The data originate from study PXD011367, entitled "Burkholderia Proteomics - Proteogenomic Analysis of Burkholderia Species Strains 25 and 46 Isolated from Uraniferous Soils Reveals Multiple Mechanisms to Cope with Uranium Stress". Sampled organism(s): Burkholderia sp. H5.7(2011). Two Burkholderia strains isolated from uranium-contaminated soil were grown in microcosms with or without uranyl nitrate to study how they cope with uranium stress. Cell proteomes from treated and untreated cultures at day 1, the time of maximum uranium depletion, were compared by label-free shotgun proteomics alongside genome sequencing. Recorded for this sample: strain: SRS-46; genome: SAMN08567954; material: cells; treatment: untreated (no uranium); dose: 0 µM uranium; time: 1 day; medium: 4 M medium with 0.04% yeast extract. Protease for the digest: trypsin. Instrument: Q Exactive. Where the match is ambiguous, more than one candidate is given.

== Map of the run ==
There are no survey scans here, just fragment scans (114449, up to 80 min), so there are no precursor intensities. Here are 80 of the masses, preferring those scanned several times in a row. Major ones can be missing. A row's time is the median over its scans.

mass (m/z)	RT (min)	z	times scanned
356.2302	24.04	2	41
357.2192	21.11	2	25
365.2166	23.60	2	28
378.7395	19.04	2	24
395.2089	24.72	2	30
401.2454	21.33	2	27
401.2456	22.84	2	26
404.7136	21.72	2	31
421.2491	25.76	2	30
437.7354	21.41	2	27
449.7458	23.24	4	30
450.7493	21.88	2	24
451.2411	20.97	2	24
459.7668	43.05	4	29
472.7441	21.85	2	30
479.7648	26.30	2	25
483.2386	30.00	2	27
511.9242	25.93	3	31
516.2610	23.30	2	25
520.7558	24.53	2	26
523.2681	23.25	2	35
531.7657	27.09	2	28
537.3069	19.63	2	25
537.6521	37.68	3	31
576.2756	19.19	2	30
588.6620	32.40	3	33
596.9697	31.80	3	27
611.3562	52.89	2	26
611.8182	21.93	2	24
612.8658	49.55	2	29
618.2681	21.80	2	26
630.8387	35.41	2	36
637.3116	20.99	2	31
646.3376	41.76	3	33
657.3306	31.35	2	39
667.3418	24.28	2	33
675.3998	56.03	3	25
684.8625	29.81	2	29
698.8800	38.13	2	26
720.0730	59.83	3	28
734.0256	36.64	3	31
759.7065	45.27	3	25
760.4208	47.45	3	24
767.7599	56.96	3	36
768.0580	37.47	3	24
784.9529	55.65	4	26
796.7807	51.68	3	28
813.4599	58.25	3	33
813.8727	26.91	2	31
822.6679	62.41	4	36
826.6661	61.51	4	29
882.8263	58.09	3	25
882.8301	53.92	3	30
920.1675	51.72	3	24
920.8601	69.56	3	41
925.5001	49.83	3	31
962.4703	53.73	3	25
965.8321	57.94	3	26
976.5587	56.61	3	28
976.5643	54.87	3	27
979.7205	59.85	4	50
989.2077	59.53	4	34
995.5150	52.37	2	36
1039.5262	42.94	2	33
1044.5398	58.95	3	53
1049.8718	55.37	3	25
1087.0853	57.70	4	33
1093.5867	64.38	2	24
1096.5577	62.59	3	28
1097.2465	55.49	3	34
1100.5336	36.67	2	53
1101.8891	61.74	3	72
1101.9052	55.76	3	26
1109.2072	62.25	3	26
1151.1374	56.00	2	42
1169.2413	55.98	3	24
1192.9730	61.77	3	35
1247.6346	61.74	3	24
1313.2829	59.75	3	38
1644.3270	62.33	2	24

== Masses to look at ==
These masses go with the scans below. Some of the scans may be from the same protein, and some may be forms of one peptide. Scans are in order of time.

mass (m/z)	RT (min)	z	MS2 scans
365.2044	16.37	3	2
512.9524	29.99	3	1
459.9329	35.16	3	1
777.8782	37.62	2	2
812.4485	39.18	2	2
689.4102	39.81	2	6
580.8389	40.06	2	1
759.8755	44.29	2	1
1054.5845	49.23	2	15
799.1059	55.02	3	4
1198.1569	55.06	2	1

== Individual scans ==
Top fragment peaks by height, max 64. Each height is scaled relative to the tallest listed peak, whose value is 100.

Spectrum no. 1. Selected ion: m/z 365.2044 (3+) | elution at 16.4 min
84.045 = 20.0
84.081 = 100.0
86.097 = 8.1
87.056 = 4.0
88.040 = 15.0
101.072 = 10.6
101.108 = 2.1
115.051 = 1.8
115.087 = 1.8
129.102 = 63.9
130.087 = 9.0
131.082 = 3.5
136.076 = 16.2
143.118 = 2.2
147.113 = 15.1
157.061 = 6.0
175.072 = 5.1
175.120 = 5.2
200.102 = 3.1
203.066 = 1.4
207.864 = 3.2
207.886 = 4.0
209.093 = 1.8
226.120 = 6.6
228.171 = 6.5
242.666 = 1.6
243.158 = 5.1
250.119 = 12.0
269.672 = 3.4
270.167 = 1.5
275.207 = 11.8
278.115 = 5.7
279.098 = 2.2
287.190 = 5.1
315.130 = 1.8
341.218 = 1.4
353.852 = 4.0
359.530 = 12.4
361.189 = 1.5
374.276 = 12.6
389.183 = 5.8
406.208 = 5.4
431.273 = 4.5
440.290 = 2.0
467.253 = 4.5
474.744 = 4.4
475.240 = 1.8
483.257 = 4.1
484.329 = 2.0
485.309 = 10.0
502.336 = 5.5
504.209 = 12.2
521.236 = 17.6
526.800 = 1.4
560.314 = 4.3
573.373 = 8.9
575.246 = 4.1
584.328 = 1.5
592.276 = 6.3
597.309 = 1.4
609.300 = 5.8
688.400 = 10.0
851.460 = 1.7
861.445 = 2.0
Matched peaks: 84.045 Imm-Q-NH3, 84.081 Imm-K-NH3, 87.056 Imm-N, 88.040 Imm-D, 101.072 Imm-Q, 101.108 a1, 129.102 y1-H2O, 130.087 y1-NH3, 136.076 Imm-Y, 147.113 y1, 226.120 b2-NH3, 243.158 y4-NH3++, 275.207 y2, 287.190 y5++, 315.130 int. DAQ, 359.530 precursor-NH3+++, 374.276 y3, 389.183 b3-NH3, 406.208 b3, 474.744 y8-NH3++, 483.257 y8++, 485.309 y4-NH3, 502.336 y4, 504.209 b4-NH3, 521.236 b4, 573.373 y5, 575.246 b5-NH3, 592.276 b5, 688.400 y6, 851.460 y7
Best match: KNYDAQVKK 0.99
Protein: 3-hydroxyacyl-CoA dehydrogenase (WL29_17290, A0A125DMP3, Burkholderia ubonensis)

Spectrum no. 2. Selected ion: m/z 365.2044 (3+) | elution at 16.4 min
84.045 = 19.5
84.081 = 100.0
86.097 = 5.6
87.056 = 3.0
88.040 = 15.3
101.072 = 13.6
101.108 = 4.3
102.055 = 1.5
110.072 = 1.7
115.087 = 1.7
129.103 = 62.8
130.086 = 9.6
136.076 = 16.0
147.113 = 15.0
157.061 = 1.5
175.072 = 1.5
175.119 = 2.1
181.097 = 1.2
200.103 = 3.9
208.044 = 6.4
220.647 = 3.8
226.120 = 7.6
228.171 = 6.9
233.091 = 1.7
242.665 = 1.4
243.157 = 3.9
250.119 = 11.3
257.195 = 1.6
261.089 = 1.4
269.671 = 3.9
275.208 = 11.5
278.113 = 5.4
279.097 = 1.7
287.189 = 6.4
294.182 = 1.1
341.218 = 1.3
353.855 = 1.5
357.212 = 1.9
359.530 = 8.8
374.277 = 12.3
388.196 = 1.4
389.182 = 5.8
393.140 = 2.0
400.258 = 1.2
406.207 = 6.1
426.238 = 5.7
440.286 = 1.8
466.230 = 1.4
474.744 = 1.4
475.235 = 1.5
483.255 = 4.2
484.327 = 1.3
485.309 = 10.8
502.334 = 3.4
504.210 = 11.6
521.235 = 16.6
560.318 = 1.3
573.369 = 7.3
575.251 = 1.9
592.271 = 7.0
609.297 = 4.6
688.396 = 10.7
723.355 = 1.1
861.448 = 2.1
The same precursor as scan 1 and at about the same time. The peaks in common include that scan's y1, y2, y3, y4, y5, y5++, y6 and y8++.
Matched peaks: 84.045 Imm-Q-NH3, 84.081 Imm-K-NH3, 87.056 Imm-N, 88.040 Imm-D, 101.072 Imm-Q, 101.108 a1, 129.103 y1-H2O, 130.086 y1-NH3, 136.076 Imm-Y, 147.113 y1, 226.120 b2-NH3, 243.157 y4-NH3++, 257.195 y2-H2O, 275.208 y2, 287.189 y5++, 359.530 precursor-NH3+++, 374.277 y3, 388.196 b3-H2O, 389.182 b3-NH3, 393.140 int. NYD, 406.207 b3, 426.238 y7++, 474.744 y8-NH3++, 483.255 y8++, 484.327 y4-H2O, 485.309 y4-NH3, 502.334 y4, 504.210 b4-NH3, 521.235 b4, 573.369 y5, 575.251 b5-NH3, 592.271 b5, 688.396 y6
Best match: KNYDAQVKK 0.99
Protein: 3-hydroxyacyl-CoA dehydrogenase (WL29_17290, A0A125DMP3, Burkholderia ubonensis)

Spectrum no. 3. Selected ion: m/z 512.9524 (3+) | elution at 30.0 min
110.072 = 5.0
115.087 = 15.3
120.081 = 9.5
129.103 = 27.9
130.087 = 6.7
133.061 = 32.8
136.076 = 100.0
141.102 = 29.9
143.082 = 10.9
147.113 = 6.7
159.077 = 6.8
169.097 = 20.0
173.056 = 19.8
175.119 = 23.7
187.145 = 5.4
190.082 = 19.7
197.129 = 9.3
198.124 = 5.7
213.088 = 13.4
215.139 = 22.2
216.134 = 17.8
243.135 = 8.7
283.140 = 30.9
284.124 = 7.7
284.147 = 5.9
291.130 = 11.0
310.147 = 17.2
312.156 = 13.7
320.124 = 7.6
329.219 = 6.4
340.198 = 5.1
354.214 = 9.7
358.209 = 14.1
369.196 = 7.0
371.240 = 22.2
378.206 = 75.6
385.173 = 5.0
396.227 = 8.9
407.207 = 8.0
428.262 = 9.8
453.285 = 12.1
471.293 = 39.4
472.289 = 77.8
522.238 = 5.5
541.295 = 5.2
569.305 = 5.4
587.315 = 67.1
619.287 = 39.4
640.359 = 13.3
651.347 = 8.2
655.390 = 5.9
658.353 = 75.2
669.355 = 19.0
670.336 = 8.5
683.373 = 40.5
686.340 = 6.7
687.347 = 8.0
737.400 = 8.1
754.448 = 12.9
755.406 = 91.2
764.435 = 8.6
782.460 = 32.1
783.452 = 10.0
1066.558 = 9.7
Matched peaks: 115.087 a2, 141.102 int. PA-CO, 143.082 b2, 159.077 int. AS, 169.097 int. PA, 175.119 y1, 197.129 int. VP, 198.124 int. SK-H2O, 213.088 int. PD, 216.134 int. SK, 284.124 int. PAD, 312.156 int. PDV, 329.219 int. SKI, 340.198 b4-H2O, 354.214 y3-NH3, 358.209 b4, 371.240 y3, 378.206 y7++, 385.173 int. PADT, 453.285 b5-H2O, 471.293 b5, 472.289 y4, 569.305 y5-H2O, 587.315 y5, 658.353 y6, 683.373 b7, 737.400 y7-H2O, 755.406 y7, 764.435 b8-H2O, 1066.558 y10
Best match: AASKIPDVPADTPVR 0.99
Protein: 3-hydroxyacyl-CoA dehydrogenase (WL29_17290, A0A125DMP3, Burkholderia ubonensis)

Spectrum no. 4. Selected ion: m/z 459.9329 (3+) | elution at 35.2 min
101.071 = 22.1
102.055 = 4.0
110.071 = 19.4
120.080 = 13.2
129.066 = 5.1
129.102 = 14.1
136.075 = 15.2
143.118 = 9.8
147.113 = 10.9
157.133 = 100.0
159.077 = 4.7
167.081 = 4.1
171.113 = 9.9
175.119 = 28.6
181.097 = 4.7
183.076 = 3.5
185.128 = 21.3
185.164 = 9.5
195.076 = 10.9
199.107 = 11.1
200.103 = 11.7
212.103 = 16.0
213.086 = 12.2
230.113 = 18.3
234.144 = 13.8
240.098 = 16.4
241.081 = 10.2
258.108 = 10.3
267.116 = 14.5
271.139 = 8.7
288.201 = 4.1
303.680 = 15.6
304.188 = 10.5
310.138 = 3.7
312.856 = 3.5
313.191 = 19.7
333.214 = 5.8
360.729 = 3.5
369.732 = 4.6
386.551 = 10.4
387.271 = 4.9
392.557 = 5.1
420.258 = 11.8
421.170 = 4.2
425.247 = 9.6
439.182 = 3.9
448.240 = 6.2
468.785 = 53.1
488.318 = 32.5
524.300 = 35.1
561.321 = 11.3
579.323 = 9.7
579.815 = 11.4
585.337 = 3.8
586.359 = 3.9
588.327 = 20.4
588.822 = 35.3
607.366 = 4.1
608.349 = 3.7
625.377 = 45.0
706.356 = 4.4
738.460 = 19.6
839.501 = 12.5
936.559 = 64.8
Matched peaks: 101.071 Imm-Q, 102.055 Imm-E, 110.071 Imm-H, 157.133 a2, 171.113 int. PT-CO, 175.119 y1, 181.097 int. PT-H2O, 185.128 b2, 199.107 int. PT, 230.113 int. QE-CO, 240.098 int. QE-H2O, 258.108 int. QE, 288.201 y2, 304.188 y5-H2O++, 360.729 y6-H2O++, 369.732 y6++, 387.271 y3, 420.258 y7++, 468.785 y8++, 488.318 y4, 524.300 y9-H2O++, 588.327 y10-H2O++, 588.822 y10-NH3++, 607.366 y5-H2O, 608.349 y5-NH3, 625.377 y5, 738.460 y6, 839.501 y7, 936.559 y8
Best match: ALQEPTLHTVIR 0.99
Protein: 3-hydroxyacyl-CoA dehydrogenase (WL29_17290, A0A125DMP3, Burkholderia ubonensis)

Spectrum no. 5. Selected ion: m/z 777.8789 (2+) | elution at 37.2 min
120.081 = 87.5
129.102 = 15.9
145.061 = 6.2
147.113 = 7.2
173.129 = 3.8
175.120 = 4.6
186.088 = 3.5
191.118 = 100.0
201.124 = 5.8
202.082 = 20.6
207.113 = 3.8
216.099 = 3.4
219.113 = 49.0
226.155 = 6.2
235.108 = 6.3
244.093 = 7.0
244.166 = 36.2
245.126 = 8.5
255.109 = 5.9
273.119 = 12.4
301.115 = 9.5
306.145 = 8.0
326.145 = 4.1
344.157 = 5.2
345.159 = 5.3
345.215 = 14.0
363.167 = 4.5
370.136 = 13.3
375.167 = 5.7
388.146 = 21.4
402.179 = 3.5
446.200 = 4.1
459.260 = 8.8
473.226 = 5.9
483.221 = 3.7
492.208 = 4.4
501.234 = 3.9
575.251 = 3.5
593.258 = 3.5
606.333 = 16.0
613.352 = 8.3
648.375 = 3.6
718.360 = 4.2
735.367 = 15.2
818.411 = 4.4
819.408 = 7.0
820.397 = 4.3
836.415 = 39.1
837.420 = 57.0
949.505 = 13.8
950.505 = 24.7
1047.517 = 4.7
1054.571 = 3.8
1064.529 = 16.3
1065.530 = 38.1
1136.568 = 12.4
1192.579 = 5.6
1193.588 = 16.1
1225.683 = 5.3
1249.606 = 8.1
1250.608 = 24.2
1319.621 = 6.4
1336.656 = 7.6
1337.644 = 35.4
Matched peaks: 120.081 Imm-F, 129.102 y1-H2O, 145.061 int. SG, 147.113 y1, 186.088 int. GGA, 191.118 a2, 202.082 int. SGG, 207.113 int. FS-CO, 216.099 int. NT, 219.113 b2, 226.155 y2-H2O, 235.108 int. FS, 244.093 int. GAD, 244.166 y2, 273.119 int. SGGA, 301.115 int. GGAD, 306.145 b3, 345.159 b4-H2O, 345.215 y3, 363.167 b4, 402.179 b5-H2O, 459.260 y4, 492.208 int. TEFN, 606.333 y5, 735.367 y6, 818.411 y7-H2O, 836.415 y7, 949.505 y8, 1064.529 y9, 1192.579 y11, 1249.606 y12, 1319.621 y13-NH3, 1336.656 y13
Best match: AFSGGADITEFNTPK 0.99
Protein: 3-hydroxyacyl-CoA dehydrogenase (WL29_17290, A0A125DMP3, Burkholderia ubonensis)

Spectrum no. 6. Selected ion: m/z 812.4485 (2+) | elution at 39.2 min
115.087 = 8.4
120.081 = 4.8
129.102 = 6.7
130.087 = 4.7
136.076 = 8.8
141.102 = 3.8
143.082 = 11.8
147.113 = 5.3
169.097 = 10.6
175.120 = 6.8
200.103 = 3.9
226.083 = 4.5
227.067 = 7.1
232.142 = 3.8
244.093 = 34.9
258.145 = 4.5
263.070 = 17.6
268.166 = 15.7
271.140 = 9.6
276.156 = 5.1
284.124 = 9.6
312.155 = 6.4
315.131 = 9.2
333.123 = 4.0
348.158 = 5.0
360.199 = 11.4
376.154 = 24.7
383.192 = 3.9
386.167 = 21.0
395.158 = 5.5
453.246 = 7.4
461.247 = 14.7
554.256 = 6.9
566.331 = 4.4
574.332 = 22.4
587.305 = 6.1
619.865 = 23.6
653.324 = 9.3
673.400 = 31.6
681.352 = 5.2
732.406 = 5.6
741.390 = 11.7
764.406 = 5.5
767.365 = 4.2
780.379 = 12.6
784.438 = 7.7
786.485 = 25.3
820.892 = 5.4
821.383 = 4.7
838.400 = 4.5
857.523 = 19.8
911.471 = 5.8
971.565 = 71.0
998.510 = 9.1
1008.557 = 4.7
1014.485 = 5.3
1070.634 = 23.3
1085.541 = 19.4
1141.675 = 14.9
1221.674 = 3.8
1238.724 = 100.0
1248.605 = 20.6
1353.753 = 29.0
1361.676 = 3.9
Matched peaks: -
Best match: unidentified

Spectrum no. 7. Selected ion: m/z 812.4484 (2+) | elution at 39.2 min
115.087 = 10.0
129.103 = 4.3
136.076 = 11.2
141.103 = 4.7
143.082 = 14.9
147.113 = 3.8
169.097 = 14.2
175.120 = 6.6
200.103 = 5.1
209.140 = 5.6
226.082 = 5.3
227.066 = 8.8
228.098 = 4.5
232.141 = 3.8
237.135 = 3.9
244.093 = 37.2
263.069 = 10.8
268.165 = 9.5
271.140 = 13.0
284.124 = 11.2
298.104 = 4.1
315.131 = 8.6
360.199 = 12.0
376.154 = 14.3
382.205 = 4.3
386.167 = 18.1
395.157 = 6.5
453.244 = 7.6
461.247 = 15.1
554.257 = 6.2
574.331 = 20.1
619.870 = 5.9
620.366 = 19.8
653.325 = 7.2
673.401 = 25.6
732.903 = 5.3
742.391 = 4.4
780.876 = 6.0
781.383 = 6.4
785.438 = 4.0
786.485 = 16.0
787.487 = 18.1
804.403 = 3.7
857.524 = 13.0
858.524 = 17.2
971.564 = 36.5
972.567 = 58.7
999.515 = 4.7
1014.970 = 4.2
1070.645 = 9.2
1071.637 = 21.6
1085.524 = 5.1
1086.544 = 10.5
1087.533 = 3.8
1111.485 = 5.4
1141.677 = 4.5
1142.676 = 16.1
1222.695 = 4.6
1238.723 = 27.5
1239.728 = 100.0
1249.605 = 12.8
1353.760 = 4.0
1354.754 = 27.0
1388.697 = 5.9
Matched peaks: -
Best match: unknown

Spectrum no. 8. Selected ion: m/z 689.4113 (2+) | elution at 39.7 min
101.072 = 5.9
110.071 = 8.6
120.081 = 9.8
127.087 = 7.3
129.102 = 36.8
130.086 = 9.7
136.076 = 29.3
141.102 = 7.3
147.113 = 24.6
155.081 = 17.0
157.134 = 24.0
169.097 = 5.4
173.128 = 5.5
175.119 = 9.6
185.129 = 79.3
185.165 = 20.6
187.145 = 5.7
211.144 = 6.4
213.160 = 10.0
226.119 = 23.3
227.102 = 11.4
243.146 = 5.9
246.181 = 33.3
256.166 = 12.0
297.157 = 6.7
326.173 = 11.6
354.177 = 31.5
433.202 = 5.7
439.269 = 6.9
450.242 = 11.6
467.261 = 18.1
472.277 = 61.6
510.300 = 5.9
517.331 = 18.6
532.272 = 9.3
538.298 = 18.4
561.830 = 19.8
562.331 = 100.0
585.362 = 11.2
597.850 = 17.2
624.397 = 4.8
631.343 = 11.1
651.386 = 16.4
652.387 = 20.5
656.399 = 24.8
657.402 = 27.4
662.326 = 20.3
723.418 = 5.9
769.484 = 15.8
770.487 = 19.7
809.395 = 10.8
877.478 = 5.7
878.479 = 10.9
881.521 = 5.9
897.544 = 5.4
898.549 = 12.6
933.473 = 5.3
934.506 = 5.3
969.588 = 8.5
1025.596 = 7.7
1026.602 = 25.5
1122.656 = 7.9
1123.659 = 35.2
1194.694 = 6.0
Matched peaks: 101.072 Imm-Q, 129.102 y1-H2O, 130.086 y1-NH3, 147.113 y1, 157.134 a2, 185.129 b2, 226.119 int. APG, 246.181 y2, 256.166 b3, 297.157 int. AAPG, 326.173 int. PEV, 354.177 int. PGAQ, 467.261 int. PGAQI, 472.277 y4, 538.298 int. PGAQIA, 561.830 y11++, 585.362 y5, 656.399 y6, 769.484 y7, 897.544 y8, 1025.596 y10, 1122.656 y11
Best match: IAAPGAQIALPEVK 0.99
Protein: 3-hydroxyacyl-CoA dehydrogenase (WL29_17290, A0A125DMP3, Burkholderia ubonensis)

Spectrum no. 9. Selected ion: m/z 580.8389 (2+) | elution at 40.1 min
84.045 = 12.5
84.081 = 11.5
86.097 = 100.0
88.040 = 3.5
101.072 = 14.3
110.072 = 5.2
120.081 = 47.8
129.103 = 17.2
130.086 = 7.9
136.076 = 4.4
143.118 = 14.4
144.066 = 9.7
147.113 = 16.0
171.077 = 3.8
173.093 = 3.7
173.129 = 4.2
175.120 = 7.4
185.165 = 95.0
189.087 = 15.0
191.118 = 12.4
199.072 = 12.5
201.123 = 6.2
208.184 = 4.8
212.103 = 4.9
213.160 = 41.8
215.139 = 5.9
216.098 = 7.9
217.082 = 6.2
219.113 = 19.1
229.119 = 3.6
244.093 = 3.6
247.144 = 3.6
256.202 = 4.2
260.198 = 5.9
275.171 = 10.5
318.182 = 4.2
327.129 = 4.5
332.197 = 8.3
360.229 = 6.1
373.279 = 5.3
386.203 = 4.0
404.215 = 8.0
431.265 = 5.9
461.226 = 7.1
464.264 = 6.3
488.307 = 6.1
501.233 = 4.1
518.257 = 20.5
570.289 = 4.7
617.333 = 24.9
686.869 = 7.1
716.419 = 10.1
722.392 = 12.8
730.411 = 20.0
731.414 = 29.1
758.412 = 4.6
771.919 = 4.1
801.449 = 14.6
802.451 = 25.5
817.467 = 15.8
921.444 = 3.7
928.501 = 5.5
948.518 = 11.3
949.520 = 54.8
Matched peaks: 84.045 Imm-E-H2O, 84.081 Imm-K-NH3, 86.097 Imm-L/I, 120.081 Imm-F, 129.103 y1-H2O, 130.086 y1-NH3, 147.113 y1, 185.165 a2, 191.118 int. FA-CO, 201.123 y2-NH3, 213.160 b2, 216.098 int. NE-CO, 219.113 int. FA, 244.093 int. NE, 247.144 int. VF, 275.171 y3, 318.182 int. VFA, 332.197 int. FAL, 360.229 b3, 386.203 y4-H2O, 404.215 y4, 431.265 b4, 501.233 y5-NH3, 518.257 y5, 730.411 y7, 801.449 y8, 948.518 y9
Best match: LVFALVNEGAK 0.99
Protein: 3-hydroxyacyl-CoA dehydrogenase (WL29_17290, A0A125DMP3, Burkholderia ubonensis)

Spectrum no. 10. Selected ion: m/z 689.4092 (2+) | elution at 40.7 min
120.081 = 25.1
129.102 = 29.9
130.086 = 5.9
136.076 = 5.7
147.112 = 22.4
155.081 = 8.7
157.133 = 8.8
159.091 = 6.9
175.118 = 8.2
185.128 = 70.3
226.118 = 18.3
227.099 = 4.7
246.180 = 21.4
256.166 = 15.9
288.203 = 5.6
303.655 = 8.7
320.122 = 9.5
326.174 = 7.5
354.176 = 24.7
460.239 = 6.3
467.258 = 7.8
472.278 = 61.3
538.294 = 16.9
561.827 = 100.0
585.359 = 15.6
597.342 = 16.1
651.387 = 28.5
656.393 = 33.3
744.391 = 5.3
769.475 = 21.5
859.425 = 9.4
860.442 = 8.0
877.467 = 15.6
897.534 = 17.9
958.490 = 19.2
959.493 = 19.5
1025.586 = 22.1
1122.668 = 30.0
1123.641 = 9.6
The same precursor as scan 8. Recurring here: scan 8's y4, y5, y6, y7, y8, y10, y11 and y11++.
Matched peaks: 129.102 y1-H2O, 130.086 y1-NH3, 147.112 y1, 155.081 int. PG, 157.133 a2, 185.128 b2, 226.118 int. APG, 246.180 y2, 256.166 b3, 354.176 int. PGAQ, 467.258 int. PGAQI, 472.278 y4, 538.294 int. PGAQIA, 561.827 y11++, 585.359 y5, 597.342 y12++, 656.393 y6, 769.475 y7, 897.534 y8, 1025.586 y10, 1122.668 y11
Best match: IAAPGAQIALPEVK 0.99
Protein: 3-hydroxyacyl-CoA dehydrogenase (WL29_17290, A0A125DMP3, Burkholderia ubonensis)

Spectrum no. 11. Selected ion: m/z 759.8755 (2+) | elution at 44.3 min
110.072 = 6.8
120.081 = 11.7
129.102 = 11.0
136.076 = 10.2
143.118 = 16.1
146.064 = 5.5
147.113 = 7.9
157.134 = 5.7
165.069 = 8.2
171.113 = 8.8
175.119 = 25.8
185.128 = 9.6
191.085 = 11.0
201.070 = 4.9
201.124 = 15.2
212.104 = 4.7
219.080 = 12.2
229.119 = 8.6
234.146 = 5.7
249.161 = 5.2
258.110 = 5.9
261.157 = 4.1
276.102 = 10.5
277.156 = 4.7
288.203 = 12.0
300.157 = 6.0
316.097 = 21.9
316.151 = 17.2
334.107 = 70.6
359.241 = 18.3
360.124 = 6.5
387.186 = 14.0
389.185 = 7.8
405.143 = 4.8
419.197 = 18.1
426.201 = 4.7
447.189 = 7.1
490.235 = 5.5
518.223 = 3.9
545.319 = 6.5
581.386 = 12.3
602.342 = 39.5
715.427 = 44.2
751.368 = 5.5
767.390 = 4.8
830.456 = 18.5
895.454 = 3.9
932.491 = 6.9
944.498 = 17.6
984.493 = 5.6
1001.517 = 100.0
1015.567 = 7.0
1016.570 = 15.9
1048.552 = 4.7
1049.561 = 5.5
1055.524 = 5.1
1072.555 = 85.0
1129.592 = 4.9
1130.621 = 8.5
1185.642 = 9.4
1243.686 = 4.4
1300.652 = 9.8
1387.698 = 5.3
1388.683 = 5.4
Matched peaks: 143.118 int. IG-CO, 157.134 int. LA-CO, 171.113 int. IG, 175.119 y1, 185.128 int. LA, 191.085 a2, 201.070 b2-H2O, 201.124 int. DL-CO, 219.080 b2, 229.119 int. DL, 288.203 y2, 300.157 int. DLA, 316.097 b3-H2O, 316.151 int. SDL, 334.107 b3, 359.241 y3, 387.186 int. SDLA, 419.197 a4, 447.189 b4, 545.319 y4, 602.342 y5, 715.427 y6, 830.456 y7, 944.498 y8, 984.493 y9-NH3, 1001.517 y9, 1055.524 y10-NH3, 1072.555 y10, 1185.642 y11, 1387.698 y13
Best match: MSDLAGNDIGWAIR 0.99
Protein: 3-hydroxyacyl-CoA dehydrogenase (WL29_17290, A0A125DMP3, Burkholderia ubonensis)

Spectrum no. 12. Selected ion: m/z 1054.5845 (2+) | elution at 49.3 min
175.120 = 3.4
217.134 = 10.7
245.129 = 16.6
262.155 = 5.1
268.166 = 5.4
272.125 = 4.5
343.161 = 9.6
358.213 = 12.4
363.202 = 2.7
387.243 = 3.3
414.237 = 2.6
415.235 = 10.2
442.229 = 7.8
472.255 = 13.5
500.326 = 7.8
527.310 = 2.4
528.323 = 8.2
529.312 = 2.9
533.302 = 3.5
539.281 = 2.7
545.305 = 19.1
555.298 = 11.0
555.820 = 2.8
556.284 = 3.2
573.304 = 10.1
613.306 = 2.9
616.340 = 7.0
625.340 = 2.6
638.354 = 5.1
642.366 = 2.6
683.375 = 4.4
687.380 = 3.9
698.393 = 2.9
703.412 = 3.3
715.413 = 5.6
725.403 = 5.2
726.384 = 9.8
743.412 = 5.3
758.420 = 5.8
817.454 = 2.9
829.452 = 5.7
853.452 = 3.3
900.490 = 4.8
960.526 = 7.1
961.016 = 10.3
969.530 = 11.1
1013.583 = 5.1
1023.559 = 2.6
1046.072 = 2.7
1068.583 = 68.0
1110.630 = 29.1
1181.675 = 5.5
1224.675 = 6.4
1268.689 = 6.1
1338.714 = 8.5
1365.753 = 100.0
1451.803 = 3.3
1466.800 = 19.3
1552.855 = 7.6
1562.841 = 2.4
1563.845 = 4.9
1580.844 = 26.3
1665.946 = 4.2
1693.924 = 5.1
Matched peaks: 175.120 y1, 272.125 b3, 343.161 b4, 363.202 y3, 414.237 a5, 442.229 b5, 533.302 y5, 555.820 y11++, 638.354 b7-H2O, 703.412 y7, 817.454 y8, 1013.583 y10, 1110.630 y11, 1224.675 y12, 1338.714 y13, 1451.803 y14, 1552.855 y15, 1665.946 y16
Best match: DGVAVITLNNPPVNGLGLSTR via the M+1 peak 0.95
Protein: 3-hydroxyacyl-CoA dehydrogenase (WL29_17290, A0A125DMP3, Burkholderia ubonensis)

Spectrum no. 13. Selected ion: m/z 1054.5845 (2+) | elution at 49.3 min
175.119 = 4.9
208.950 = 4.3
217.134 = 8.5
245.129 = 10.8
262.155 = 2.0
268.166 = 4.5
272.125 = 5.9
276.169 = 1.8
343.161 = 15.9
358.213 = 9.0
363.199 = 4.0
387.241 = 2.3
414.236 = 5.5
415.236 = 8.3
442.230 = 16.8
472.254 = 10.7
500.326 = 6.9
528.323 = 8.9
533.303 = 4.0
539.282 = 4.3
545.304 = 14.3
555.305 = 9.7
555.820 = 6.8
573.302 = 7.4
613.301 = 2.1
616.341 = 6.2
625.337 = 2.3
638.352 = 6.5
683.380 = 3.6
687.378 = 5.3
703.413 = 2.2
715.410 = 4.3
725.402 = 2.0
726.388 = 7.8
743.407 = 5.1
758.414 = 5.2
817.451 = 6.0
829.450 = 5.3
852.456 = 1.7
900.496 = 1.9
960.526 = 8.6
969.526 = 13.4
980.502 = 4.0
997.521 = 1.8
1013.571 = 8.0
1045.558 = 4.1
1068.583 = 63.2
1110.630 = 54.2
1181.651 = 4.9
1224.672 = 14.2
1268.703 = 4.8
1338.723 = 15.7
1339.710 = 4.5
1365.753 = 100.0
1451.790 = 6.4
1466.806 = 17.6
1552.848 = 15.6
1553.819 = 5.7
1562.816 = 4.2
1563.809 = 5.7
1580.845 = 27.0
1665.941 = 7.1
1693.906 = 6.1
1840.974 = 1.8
Matched peaks: 175.119 y1, 272.125 b3, 276.169 y2, 343.161 b4, 363.199 y3, 414.236 a5, 442.230 b5, 533.303 y5, 555.305 b6, 555.820 y11++, 638.352 b7-H2O, 703.413 y7, 726.388 y14++, 817.451 y8, 980.502 b10-NH3, 997.521 b10, 1013.571 y10, 1045.558 precursor-NH3++, 1110.630 y11, 1224.672 y12, 1338.723 y13, 1451.790 y14, 1552.848 y15, 1665.941 y16
Best match: DGVAVITLNNPPVNGLGLSTR via the M+1 peak 0.95
Protein: 3-hydroxyacyl-CoA dehydrogenase (WL29_17290, A0A125DMP3, Burkholderia ubonensis)

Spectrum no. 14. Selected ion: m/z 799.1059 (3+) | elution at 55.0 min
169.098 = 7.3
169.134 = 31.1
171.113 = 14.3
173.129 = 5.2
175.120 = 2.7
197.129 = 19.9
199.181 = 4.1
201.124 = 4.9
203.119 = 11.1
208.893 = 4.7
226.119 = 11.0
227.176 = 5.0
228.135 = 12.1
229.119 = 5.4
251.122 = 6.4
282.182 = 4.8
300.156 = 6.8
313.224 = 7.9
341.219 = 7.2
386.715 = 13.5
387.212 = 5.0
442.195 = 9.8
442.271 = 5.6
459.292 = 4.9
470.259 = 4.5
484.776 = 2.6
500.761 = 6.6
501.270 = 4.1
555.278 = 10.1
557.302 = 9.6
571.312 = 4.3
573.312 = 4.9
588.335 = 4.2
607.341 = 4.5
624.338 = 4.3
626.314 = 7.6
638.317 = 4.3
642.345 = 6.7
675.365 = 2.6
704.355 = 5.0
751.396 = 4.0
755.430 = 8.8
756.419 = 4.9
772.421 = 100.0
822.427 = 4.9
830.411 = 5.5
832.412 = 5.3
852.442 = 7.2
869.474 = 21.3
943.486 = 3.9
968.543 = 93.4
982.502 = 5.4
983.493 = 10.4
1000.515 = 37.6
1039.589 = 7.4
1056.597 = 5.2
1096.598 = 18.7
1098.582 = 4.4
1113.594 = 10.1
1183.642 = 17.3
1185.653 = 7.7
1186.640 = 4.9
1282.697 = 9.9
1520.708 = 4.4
Matched peaks: 169.098 int. AP, 169.134 int. PV-CO, 171.113 b2, 197.129 int. PV, 201.124 y2-NH3, 226.119 int. GAP, 228.135 b3, 300.156 int. GLE, 313.224 y3-H2O, 341.219 b4, 386.715 y7++, 442.195 int. PSEQ, 442.271 y4-NH3, 459.292 y4, 470.259 b5, 484.776 y9++, 555.278 int. PSEQL, 571.312 b6, 588.335 y5, 624.338 b7-H2O, 626.314 int. PSEQLA, 638.317 int. PVPSEQ, 642.345 b7, 675.365 y6, 755.430 b8, 772.421 y7, 852.442 b9-NH3, 869.474 b9, 968.543 y9, 982.502 b10-H2O, 983.493 b10-NH3, 1000.515 b10, 1039.589 y10, 1096.598 y11, 1113.594 b11, 1183.642 y12, 1282.697 y13
Best match: AVGLETALNMIVSGAPVPSEQLAK 0.99
Protein: 3-hydroxyacyl-CoA dehydrogenase (WL29_17290, A0A125DMP3, Burkholderia ubonensis)

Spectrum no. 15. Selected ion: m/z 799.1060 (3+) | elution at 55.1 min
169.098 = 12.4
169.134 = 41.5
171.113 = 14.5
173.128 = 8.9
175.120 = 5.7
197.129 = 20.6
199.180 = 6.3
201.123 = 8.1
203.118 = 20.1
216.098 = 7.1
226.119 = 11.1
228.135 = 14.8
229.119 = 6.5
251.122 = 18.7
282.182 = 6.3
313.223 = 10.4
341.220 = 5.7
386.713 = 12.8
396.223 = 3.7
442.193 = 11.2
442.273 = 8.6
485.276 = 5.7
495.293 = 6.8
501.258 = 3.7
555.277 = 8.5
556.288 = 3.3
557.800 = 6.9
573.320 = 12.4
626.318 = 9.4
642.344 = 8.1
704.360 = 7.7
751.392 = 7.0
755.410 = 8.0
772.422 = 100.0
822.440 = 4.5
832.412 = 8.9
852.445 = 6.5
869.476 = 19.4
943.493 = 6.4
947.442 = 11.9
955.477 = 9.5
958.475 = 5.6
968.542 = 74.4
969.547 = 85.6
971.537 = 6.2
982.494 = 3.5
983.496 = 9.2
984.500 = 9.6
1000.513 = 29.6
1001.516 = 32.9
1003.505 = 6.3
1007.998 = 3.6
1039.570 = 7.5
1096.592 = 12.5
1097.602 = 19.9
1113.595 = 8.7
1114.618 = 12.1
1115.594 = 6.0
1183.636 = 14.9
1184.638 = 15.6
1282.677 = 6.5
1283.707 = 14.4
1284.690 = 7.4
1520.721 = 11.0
The same precursor as scan 14 and at about the same time. Shared peaks include scan 14's b11, y7, y7++, y9, y10, y11, y12 and y13.
Matched peaks: 169.098 int. AP, 169.134 int. PV-CO, 171.113 b2, 197.129 int. PV, 201.123 y2-NH3, 216.098 int. SGA, 226.119 int. GAP, 228.135 b3, 313.223 y3-H2O, 341.220 b4, 386.713 y7++, 442.193 int. PSEQ, 442.273 y4-NH3, 555.277 int. PSEQL, 626.318 int. PSEQLA, 642.344 b7, 755.410 y15-NH3++, 772.422 y7, 852.445 b9-NH3, 869.476 b9, 968.542 y9, 969.547 y9 iso1, 982.494 b10-H2O, 983.496 b10-NH3, 984.500 b10-NH3 iso1, 1000.513 b10, 1001.516 b10 iso1, 1039.570 y10, 1096.592 y11, 1113.595 b11, 1183.636 y12, 1184.638 y12 iso1, 1282.677 y13
Best match: AVGLETALNMIVSGAPVPSEQLAK 0.99
Protein: 3-hydroxyacyl-CoA dehydrogenase (WL29_17290, A0A125DMP3, Burkholderia ubonensis)

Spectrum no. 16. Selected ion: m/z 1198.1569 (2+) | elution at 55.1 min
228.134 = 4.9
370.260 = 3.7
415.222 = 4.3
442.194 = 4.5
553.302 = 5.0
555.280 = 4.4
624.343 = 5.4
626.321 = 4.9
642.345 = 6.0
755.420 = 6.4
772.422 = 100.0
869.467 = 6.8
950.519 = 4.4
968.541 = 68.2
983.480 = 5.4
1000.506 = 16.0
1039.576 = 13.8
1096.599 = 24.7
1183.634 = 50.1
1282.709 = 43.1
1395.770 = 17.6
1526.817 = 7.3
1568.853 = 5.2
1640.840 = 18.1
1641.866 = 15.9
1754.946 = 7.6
The same neutral mass as scan 15, in a different charge state and at about the same time. Recurring here: that scan's b7, b9, b10, y7, y9, y10, y11 and y12.
Matched peaks: 228.134 b3, 442.194 int. PSEQ, 553.302 b6-H2O, 624.343 b7-H2O, 642.345 b7, 755.420 b8, 772.422 y7, 869.467 b9, 950.519 y9-H2O, 968.541 y9, 983.480 b10-NH3, 1000.506 b10, 1039.576 y10, 1096.599 y11, 1183.634 y12, 1282.709 y13, 1395.770 y14, 1526.817 y15, 1640.840 y16
Best match: AVGLETALNMIVSGAPVPSEQLAK 0.90
Protein: 3-hydroxyacyl-CoA dehydrogenase (WL29_17290, A0A125DMP3, Burkholderia ubonensis)

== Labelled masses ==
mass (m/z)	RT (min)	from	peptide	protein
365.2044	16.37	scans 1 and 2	KNYDAQVKK	3-hydroxyacyl-CoA dehydrogenase (A0A125DMP3)
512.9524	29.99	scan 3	AASKIPDVPADTPVR	3-hydroxyacyl-CoA dehydrogenase (A0A125DMP3)
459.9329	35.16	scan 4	ALQEPTLHTVIR	3-hydroxyacyl-CoA dehydrogenase (A0A125DMP3)
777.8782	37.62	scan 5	AFSGGADITEFNTPK	3-hydroxyacyl-CoA dehydrogenase (A0A125DMP3)
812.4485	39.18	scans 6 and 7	no label	-
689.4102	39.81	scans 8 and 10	IAAPGAQIALPEVK	3-hydroxyacyl-CoA dehydrogenase (A0A125DMP3)
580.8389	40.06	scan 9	LVFALVNEGAK	3-hydroxyacyl-CoA dehydrogenase (A0A125DMP3)
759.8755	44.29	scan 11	MSDLAGNDIGWAIR	3-hydroxyacyl-CoA dehydrogenase (A0A125DMP3)
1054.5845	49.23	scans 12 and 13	DGVAVITLNNPPVNGLGLSTR via the M+1 peak	3-hydroxyacyl-CoA dehydrogenase (A0A125DMP3)
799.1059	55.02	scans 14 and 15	AVGLETALNMIVSGAPVPSEQLAK	3-hydroxyacyl-CoA dehydrogenase (A0A125DMP3)
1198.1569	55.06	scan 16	AVGLETALNMIVSGAPVPSEQLAK	3-hydroxyacyl-CoA dehydrogenase (A0A125DMP3)

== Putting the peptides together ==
- Scans 1, 2, 3, 4, 5, 8, 9, 10, 11, 12, 13, 14, 15 and 16: 9 peptides of 3-hydroxyacyl-CoA dehydrogenase (WL29_17290, A0A125DMP3, Burkholderia ubonensis). These scans cover residues 9-29, 56-82, 114-127, 143-166, 277-291, 338-346, 519-532 and 608-618 of its 694 residues.